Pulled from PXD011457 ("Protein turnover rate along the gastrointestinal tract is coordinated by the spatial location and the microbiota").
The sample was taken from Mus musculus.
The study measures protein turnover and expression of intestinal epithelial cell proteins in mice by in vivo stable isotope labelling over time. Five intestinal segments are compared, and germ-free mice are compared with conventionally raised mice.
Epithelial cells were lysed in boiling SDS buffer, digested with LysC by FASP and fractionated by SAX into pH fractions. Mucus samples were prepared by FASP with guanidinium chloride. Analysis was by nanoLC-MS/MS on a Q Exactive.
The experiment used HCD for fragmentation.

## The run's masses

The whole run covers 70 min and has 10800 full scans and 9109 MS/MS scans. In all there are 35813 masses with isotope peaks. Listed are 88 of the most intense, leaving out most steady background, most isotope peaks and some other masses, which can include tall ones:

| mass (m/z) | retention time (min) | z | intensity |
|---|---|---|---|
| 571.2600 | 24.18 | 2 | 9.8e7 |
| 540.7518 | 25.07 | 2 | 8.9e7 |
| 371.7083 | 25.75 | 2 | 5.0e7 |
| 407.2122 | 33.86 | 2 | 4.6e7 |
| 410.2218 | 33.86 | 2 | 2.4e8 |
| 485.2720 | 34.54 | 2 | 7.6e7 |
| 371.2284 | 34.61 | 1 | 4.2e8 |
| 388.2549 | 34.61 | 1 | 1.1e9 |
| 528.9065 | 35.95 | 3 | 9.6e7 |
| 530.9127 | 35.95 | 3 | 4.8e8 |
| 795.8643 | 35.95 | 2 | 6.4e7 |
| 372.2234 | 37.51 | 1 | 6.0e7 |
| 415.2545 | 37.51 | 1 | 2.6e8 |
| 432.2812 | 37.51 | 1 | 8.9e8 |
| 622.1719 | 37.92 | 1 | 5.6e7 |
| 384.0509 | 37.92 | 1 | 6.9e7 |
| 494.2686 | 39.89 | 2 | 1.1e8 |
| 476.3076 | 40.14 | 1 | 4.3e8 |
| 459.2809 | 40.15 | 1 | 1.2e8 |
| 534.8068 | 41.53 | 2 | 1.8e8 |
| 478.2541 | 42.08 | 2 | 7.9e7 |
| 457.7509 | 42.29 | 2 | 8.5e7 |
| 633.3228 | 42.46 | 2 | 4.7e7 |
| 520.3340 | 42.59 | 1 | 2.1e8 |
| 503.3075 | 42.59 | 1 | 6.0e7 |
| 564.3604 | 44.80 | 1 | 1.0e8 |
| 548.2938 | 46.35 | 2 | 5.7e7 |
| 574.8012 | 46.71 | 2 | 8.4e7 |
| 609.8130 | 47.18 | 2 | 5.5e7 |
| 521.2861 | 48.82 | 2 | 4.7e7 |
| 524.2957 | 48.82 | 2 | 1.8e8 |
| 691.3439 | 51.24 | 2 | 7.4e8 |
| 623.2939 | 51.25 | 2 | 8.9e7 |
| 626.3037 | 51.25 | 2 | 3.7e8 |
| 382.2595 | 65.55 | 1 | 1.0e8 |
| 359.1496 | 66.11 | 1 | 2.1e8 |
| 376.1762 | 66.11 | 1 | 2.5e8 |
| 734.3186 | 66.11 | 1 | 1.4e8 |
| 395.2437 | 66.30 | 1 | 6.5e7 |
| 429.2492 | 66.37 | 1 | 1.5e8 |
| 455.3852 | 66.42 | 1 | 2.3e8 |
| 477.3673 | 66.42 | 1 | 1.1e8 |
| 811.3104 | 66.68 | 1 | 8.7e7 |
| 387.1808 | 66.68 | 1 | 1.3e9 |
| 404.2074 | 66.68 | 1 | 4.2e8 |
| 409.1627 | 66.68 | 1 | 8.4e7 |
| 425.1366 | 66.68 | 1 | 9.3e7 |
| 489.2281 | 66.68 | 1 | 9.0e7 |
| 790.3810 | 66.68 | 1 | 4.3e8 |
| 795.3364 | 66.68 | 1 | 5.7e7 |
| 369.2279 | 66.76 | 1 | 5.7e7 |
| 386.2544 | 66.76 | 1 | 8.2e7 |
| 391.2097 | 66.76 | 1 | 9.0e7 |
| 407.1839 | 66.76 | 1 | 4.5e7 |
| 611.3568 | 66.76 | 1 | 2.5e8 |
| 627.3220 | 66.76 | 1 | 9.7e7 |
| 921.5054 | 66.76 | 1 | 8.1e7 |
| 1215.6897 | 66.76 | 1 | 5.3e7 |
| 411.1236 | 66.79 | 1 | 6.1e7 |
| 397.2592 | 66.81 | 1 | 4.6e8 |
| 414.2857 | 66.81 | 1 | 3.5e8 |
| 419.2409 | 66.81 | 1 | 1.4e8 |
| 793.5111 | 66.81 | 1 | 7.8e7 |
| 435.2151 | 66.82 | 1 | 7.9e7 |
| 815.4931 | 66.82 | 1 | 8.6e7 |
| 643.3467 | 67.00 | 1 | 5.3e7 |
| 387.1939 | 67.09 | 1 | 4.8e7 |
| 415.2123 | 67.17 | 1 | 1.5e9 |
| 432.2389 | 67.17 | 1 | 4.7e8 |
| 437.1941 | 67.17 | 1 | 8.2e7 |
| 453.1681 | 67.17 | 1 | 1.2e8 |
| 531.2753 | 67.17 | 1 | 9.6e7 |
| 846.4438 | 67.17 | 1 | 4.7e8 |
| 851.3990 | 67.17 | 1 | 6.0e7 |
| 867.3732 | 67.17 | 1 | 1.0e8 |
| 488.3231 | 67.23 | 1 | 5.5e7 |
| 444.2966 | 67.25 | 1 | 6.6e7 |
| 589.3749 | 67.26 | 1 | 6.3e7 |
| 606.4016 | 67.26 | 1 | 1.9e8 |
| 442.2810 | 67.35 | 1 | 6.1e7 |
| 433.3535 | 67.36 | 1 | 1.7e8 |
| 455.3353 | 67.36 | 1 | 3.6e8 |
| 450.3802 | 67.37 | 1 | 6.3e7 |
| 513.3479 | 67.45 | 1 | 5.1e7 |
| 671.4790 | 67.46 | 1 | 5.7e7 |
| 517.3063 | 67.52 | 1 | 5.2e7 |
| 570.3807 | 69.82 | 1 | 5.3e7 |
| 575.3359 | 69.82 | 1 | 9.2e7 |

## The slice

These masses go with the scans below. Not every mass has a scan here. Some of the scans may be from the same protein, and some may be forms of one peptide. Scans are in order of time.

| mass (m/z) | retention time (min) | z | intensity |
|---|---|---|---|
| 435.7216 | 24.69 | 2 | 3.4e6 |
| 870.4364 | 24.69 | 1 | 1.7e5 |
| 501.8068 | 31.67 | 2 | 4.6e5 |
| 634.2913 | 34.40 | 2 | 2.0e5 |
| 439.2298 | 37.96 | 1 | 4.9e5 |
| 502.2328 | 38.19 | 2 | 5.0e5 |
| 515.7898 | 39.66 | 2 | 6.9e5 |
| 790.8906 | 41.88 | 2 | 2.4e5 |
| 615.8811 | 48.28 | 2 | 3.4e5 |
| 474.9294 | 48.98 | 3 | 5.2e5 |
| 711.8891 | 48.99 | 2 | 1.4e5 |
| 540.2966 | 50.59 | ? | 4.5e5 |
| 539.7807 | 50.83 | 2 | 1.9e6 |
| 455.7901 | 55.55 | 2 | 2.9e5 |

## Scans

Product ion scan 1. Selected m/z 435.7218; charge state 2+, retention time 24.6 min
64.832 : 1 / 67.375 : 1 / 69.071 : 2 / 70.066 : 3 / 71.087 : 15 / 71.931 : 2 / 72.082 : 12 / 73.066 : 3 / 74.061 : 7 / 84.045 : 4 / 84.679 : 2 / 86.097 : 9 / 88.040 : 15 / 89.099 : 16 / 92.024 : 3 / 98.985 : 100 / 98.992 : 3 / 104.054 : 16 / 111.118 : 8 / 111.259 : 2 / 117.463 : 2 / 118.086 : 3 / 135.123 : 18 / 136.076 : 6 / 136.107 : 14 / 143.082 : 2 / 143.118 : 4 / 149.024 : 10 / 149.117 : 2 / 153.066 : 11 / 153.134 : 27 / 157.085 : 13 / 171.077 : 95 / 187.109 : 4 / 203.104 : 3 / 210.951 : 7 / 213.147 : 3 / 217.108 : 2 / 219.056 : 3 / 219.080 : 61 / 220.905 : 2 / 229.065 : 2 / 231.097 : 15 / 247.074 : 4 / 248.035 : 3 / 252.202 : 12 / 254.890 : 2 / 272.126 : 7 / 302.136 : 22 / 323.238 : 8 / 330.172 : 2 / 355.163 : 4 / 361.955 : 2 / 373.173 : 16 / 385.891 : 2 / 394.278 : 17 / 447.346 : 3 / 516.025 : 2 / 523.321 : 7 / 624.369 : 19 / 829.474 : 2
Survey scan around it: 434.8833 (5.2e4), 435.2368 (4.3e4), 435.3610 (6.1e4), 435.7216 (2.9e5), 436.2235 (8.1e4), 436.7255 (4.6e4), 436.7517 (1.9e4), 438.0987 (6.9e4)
Candidate sequences:
1. DMTEAAVK[+6.0201] - 0.99
Protein: a variant or close relative of Intestinal-type alkaline phosphatase (Iap, P24822)
Interpreted peaks:
219.080: a2
153.134: y1
302.136: TEA internal
624.369: y6
135.123: y1-H2O
394.278: y4
104.054: imm(M)
373.173: TEAA internal
88.040: a1
136.107: y1-NH3
252.202: y2
72.082: imm(V)
323.238: y3
272.126: EAA internal
523.321: y5
74.061: imm(T)
84.045: imm(E-H2O)
247.074: b2
229.065: b2-H2O

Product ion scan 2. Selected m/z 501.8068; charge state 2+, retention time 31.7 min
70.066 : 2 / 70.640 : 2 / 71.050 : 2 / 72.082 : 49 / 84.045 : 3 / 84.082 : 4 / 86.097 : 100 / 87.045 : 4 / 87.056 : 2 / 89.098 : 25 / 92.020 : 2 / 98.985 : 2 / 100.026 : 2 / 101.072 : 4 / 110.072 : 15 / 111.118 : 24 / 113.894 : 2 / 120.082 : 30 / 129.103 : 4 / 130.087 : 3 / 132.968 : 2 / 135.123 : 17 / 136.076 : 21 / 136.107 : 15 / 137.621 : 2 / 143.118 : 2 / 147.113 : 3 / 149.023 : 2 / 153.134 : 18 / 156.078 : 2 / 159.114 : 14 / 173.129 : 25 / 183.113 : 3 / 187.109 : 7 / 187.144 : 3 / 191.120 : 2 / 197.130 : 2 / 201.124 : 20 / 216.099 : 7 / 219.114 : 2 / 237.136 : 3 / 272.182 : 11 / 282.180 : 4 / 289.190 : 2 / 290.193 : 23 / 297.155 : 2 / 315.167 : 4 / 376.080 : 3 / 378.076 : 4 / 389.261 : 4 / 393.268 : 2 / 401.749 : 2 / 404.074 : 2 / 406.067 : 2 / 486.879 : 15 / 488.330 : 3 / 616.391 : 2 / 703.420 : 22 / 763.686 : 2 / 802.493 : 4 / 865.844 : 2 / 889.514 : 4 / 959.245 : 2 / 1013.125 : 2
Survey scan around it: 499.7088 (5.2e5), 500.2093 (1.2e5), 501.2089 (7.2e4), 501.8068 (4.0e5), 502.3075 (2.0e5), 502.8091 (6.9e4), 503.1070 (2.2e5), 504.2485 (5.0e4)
Candidate sequences:
1. LSVSQVVHK[+6.0201] - 0.99
Protein: Serine (or cysteine) peptidase inhibitor, clade A, member 3K (Serpina3k, A0A0R4J0I1) (or a close relative)
Interpreted peaks:
86.097: imm(L/I)
72.082: imm(V)
173.129: a2
290.193: y2
703.420: y6
201.124: b2
153.134: y1
135.123: y1-H2O
110.072: imm(H)
136.107: y1-NH3
159.114: SV-CO internal
272.182: y2-H2O
187.109: SV internal
216.099: SQ internal
889.514: y8
101.072: imm(Q)
315.167: VSQ internal
389.261: y3
282.180: b3-H2O
802.493: y7
84.045: imm(Q-NH3)
183.113: b2-H2O
237.136: VH internal
488.330: y4
401.749: y7++
616.391: y5
297.155: VSQ-H2O internal

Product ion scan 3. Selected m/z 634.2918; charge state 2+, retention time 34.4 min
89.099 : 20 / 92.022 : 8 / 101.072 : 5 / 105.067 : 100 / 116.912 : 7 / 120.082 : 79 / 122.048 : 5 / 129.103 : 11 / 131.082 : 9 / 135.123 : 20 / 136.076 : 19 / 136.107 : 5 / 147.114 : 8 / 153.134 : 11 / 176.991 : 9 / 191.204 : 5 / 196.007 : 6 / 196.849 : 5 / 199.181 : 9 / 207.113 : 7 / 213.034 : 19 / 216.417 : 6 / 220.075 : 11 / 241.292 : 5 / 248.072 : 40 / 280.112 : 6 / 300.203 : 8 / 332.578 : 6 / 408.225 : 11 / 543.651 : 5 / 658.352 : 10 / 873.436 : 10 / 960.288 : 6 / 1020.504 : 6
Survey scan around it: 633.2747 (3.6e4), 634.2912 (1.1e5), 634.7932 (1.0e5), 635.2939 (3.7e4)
Candidate sequences:
1. SC[+57.0215]FSQTQEFK[+6.0201] - 0.99
Protein: UPAR/Ly6 domain-containing protein (1810065E05Rik, Q9D8K1)
Interpreted peaks:
120.082: imm(F)
248.072: b2
135.123: y1-H2O
220.075: a2
153.134: y1
873.436: y7
658.352: y5
300.203: y2
1020.504: y8
101.072: imm(Q)
136.107: y1-NH3

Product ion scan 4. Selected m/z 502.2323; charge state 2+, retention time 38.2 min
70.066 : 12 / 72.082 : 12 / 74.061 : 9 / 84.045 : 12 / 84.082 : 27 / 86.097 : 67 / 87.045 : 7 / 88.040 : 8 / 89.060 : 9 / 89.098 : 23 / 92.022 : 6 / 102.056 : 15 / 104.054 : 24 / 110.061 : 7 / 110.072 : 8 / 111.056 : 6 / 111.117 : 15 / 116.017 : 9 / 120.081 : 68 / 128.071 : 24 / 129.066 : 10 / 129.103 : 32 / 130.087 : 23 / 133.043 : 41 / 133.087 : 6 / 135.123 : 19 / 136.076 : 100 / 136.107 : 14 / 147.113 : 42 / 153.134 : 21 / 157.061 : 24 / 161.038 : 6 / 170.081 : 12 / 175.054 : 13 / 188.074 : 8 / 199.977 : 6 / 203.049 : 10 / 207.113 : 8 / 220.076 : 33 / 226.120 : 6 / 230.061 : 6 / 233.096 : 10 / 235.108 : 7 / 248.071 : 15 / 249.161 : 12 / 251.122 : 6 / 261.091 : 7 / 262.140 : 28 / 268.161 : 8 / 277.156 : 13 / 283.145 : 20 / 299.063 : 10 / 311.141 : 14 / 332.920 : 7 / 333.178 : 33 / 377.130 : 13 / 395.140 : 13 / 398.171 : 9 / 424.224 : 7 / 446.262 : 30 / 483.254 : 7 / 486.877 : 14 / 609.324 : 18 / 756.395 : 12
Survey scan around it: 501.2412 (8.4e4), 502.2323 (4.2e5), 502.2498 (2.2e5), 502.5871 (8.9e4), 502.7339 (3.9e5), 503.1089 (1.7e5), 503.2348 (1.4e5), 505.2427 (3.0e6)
Candidate sequences:
1. C[+57.0215]SFYLADK - 0.99
Protein: Ectonucleotide pyrophosphatase/phosphodiesterase family member 3 (Enpp3, Q6DYE8)
Interpreted peaks:
136.076: imm(Y)
120.081: imm(F)
86.097: imm(L/I)
147.113: y1
133.043: a1
333.178: y3
220.076: a2
129.103: y1-H2O
446.262: y4
262.140: y2
84.082: imm(K-NH3)
130.087: y1-NH3
283.145: FY-CO internal
609.324: y5
248.071: b2
311.141: FY internal
377.130: b3-H2O
395.140: b3
277.156: YL internal
249.161: YL-CO internal
756.395: y6
398.171: SFY internal
88.040: imm(D)
207.113: SF-CO internal
235.108: SF internal
424.224: FYL internal
230.061: b2-H2O

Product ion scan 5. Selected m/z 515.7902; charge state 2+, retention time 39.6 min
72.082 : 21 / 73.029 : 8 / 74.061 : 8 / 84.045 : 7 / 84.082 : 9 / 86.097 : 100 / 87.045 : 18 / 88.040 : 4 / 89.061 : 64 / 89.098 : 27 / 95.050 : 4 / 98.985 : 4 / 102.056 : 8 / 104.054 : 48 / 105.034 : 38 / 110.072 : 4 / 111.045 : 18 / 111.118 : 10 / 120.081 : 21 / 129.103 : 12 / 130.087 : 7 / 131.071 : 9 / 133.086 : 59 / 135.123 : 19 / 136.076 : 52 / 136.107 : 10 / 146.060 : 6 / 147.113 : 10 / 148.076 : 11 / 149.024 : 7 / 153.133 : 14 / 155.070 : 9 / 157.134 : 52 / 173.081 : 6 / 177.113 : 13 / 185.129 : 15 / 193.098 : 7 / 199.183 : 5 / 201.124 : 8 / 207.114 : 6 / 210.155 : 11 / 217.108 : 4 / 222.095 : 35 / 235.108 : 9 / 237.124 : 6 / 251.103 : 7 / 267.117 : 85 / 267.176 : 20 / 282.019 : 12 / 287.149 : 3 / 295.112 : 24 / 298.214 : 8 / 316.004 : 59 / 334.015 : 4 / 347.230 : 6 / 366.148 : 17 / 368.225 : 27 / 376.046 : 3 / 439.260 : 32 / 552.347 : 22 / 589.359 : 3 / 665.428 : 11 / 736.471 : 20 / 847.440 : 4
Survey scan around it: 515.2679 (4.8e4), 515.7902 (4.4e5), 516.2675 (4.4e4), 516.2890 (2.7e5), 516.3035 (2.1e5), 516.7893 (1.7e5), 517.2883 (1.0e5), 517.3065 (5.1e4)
Candidate sequences:
1. M[+15.9949]FAIATINK[+6.0201] - 0.60
Protein: Hyaluronan synthase 2 (Has2, P70312), if the peptide is right
Interpreted peaks:
86.097: imm(L/I)
267.117: a2
104.054: imm(M)
295.112: b2
552.347: y5
120.081: imm(F)
267.176: y2
736.471: y7
135.123: y1-H2O
366.148: b3
153.133: y1
665.428: y6
136.107: y1-NH3
74.061: imm(T)

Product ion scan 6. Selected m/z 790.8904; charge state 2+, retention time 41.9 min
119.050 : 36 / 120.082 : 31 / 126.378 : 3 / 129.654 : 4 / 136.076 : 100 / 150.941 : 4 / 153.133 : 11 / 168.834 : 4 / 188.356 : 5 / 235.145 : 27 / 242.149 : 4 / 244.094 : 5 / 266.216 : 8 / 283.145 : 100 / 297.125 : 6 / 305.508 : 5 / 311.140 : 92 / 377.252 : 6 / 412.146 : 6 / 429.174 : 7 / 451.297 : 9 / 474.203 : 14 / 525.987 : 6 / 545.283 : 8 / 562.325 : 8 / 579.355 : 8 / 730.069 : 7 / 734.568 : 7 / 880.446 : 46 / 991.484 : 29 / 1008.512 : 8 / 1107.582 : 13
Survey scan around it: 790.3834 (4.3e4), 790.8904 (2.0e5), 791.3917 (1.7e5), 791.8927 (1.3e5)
Candidate sequences:
1. YFYVQGEDQGQLK[+6.0201] - 0.99
Protein: Prostatic spermine-binding protein (Sbp, P15501)
Interpreted peaks:
136.076: imm(Y)
283.145: a2
311.140: b2
880.446: y8
120.082: imm(F)
991.484: y9-NH3
474.203: b3
1107.582: y10
153.133: y1
451.297: y4
579.355: y5
1008.512: y9
545.283: y10-H2O++
266.216: y2
562.325: y5-NH3
429.174: DQGQ internal
377.252: y3-NH3
244.094: DQ internal
242.149: QL internal

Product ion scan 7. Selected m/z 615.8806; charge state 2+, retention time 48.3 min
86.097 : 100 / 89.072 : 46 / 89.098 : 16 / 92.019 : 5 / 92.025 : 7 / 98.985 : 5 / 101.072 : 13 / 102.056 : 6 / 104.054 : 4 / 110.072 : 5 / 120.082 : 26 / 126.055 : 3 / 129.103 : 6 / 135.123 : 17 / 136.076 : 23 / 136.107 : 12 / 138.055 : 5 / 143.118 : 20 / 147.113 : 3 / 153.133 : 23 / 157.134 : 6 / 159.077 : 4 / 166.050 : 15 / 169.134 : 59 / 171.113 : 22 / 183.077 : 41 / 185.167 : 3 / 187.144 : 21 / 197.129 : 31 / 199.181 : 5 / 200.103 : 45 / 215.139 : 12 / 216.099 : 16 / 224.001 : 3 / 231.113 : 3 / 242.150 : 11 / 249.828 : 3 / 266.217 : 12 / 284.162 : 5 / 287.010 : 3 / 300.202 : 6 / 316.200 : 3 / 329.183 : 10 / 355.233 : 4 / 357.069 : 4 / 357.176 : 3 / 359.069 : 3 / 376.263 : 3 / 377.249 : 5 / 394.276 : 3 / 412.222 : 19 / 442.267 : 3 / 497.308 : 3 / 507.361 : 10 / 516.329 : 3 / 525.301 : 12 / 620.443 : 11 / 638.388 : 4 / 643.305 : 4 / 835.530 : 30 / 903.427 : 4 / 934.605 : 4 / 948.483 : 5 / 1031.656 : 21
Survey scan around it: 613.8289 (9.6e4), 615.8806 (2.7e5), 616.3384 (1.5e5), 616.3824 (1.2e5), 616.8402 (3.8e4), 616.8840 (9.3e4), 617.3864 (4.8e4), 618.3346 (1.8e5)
Candidate sequences:
1. AQPVSQILQLK[+6.0201] - 0.99
Protein: Ectonucleotide pyrophosphatase/phosphodiesterase family member 3 (Enpp3, Q6DYE8)
Interpreted peaks:
86.097: imm(L/I)
200.103: b2
183.077: b2-NH3
835.530: y7
153.133: y1
1031.656: y9
412.222: QPVS internal
135.123: y1-H2O
101.072: imm(Q)
266.217: y2
525.301: PVSQI internal
136.107: y1-NH3
620.443: y5
507.361: y4
329.183: SQI internal
377.249: y3-NH3
284.162: PVS internal
934.605: y8
638.388: PVSQIL internal
355.233: QIL internal
516.329: y9++
394.276: y3
376.263: y3-H2O
442.267: SQIL internal

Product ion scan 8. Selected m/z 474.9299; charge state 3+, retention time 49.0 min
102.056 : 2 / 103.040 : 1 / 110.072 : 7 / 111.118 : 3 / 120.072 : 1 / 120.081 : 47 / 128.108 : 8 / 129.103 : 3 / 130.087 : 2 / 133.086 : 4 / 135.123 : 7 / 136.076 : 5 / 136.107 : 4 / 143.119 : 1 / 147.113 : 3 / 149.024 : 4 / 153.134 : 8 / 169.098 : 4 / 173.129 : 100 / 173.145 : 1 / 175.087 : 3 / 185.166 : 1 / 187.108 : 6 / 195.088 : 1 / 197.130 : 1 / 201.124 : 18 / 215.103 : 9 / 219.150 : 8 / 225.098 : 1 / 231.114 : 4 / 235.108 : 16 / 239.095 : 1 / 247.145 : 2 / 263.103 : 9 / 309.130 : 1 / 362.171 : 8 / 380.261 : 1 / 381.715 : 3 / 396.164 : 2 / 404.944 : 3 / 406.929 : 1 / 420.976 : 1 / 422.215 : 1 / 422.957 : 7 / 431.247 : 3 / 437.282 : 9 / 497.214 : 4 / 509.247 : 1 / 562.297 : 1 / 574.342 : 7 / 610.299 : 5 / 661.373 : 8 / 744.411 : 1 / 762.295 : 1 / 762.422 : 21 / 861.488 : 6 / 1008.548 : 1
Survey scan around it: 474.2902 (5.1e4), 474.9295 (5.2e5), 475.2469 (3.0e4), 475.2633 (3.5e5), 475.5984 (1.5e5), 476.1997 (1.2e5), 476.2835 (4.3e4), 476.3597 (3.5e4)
Candidate sequences:
1. SIVDFVTSHGNIK[+6.0201] - 0.99
Protein: Carboxypeptidase A1 (Cpa1, Q7TPZ8)
Interpreted peaks:
173.129: a2
120.081: imm(F)
762.422: y7
201.124: b2
235.108: DF-CO internal
215.103: VD internal
263.103: DF internal
437.282: y4
219.150: FV-CO internal
661.373: y6
362.171: VDF internal
153.134: y1
110.072: imm(H)
135.123: y1-H2O
574.342: y5
861.488: y8
187.108: VD-CO internal
136.107: y1-NH3
381.715: y7++
431.247: y8++
247.145: FV internal
396.164: SHGN internal
225.098: SH internal
422.215: HGNI internal
309.130: HGN internal
195.088: HG internal
744.411: y7-H2O
380.261: y3

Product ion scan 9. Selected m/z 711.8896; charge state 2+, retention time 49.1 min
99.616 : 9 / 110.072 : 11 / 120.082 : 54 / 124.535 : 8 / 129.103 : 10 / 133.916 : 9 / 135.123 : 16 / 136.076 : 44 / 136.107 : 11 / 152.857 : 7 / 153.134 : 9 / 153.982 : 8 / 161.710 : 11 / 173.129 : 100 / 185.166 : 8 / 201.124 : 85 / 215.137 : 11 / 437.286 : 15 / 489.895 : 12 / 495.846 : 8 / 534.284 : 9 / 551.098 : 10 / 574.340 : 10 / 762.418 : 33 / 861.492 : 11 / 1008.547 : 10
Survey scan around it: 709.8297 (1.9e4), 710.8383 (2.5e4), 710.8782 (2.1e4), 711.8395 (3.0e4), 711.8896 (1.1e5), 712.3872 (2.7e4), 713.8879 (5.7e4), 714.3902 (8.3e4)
The same neutral mass as scan 8, in a different charge state and at about the same time. Shared peaks include that scan's b2, y1, y4, y5 and y8.
Candidate sequences:
1. SIVDFVTSHGNIK[+6.0201] - 0.99
Protein: Carboxypeptidase A1 (Cpa1, Q7TPZ8)
Interpreted peaks:
173.129: a2
201.124: b2
120.082: imm(F)
762.418: b7
135.123: y1-H2O
437.286: y4
110.072: imm(H)
136.107: y1-NH3
861.492: y8
574.340: y5
1008.547: y9
153.134: y1

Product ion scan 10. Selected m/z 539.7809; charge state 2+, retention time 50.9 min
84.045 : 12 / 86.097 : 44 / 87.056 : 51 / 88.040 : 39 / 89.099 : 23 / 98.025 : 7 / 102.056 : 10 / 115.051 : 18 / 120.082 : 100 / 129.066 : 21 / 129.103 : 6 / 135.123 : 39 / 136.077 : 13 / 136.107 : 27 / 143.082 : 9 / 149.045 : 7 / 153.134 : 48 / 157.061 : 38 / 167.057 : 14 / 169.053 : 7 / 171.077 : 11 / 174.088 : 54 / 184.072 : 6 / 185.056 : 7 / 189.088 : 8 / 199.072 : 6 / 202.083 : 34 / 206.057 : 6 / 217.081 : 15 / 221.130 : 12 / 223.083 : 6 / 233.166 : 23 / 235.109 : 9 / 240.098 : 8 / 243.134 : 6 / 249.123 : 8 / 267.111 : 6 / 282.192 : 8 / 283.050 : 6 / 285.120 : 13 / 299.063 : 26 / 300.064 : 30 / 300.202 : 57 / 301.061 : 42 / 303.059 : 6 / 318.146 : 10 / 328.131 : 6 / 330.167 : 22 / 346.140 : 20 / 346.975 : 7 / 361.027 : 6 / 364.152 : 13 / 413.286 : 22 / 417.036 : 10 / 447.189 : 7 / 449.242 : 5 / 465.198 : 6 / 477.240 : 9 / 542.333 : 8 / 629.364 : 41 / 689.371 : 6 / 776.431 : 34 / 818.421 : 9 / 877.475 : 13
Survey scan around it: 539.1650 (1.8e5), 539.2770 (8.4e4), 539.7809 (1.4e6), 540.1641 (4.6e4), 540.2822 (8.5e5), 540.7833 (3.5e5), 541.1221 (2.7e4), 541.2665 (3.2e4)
Candidate sequences:
1. NSTFSELFK[+6.0201] - 0.99
Protein: Transketolase (Tkt, P40142)
Interpreted peaks:
120.082: imm(F)
300.202: y2
174.088: a2
87.056: a1
153.134: y1
86.097: imm(L/I)
629.364: y5
135.123: y1-H2O
202.083: b2
776.431: y6
136.107: y1-NH3
413.286: y3
330.167: SEL internal
346.140: FSE-H2O internal
217.081: SE internal
285.120: b3-H2O
877.475: y7
364.152: FSE internal
221.130: TF-CO internal
84.045: imm(E-H2O)
171.077: ST-H2O internal
102.056: imm(E)
235.109: FS internal
282.192: y2-H2O
249.123: TF internal
189.088: ST internal
542.333: y4
185.056: b2-NH3
184.072: b2-H2O
199.072: SE-H2O internal
243.134: EL internal
465.198: TFSE internal

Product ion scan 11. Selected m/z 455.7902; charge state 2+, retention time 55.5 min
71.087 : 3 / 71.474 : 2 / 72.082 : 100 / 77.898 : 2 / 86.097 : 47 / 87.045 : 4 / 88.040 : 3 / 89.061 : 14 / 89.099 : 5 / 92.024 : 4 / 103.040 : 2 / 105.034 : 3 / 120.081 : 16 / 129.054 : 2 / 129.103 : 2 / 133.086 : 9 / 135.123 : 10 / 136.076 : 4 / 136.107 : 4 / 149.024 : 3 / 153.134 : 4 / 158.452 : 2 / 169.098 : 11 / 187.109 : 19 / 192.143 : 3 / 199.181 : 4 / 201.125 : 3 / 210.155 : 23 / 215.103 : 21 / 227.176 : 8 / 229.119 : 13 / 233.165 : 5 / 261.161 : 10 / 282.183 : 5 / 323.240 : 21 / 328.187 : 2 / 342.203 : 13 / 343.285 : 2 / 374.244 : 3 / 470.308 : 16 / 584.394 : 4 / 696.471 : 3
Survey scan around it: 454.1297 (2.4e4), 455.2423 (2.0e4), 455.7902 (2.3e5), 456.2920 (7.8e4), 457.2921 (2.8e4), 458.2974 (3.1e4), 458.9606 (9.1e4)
Candidate sequences:
1. VDLLFLGK[+6.0201] - 0.99
Protein: Electron transfer flavoprotein subunit beta (Etfb, Q9DCW4)
Interpreted peaks:
72.082: imm(V)
86.097: imm(L/I)
210.155: y2
323.240: y3
215.103: b2
187.109: a2
470.308: y4
120.081: imm(F)
229.119: DL internal
342.203: DLL internal
261.161: LF internal
135.123: y1-H2O
227.176: LL internal
233.165: LF-CO internal
199.181: LL-CO internal
136.107: y1-NH3
153.134: y1
201.125: DL-CO internal
374.244: LLF internal
696.471: y6
192.143: y2-H2O
88.040: imm(D)
328.187: b3

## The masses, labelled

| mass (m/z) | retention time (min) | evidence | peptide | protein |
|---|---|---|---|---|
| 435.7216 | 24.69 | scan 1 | DMTEAAVK[+6.0201] | a variant or close relative of Iap |
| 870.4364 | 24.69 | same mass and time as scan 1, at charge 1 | DMTEAAVK[+6.0201] | a variant or close relative of Iap |
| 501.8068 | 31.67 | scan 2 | LSVSQVVHK[+6.0201] | Serpina3k (or a close relative) |
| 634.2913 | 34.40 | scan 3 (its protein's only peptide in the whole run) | SC[+57.0215]FSQTQEFK[+6.0201] | UPAR/Ly6 domain-containing protein (Q9D8K1) (rests on one peptide) |
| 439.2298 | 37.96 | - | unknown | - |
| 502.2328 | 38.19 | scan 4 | C[+57.0215]SFYLADK | Enpp3 |
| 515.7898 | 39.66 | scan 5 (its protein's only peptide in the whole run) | M[+15.9949]FAIATINK[+6.0201] (uncertain) | Has2, if the peptide is right (rests on one peptide) |
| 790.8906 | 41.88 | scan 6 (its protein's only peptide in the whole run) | YFYVQGEDQGQLK[+6.0201] | Sbp (rests on one peptide) |
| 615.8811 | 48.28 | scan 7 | AQPVSQILQLK[+6.0201] | Enpp3 |
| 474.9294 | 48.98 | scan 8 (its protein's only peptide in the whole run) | SIVDFVTSHGNIK[+6.0201] | Cpa1 (rests on one peptide) |
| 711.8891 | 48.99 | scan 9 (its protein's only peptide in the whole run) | SIVDFVTSHGNIK[+6.0201] | Cpa1 (rests on one peptide) |
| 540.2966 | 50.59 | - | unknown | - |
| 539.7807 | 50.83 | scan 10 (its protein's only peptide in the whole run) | NSTFSELFK[+6.0201] | Tkt (rests on one peptide) |
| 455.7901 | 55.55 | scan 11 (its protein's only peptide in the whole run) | VDLLFLGK[+6.0201] | Etfb (rests on one peptide) |

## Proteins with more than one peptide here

- Scans 4 and 7: 2 peptides of Ectonucleotide pyrophosphatase/phosphodiesterase family member 3 (Enpp3, Q6DYE8). These scans cover residues 679-686 and 854-864 of its 874 residues.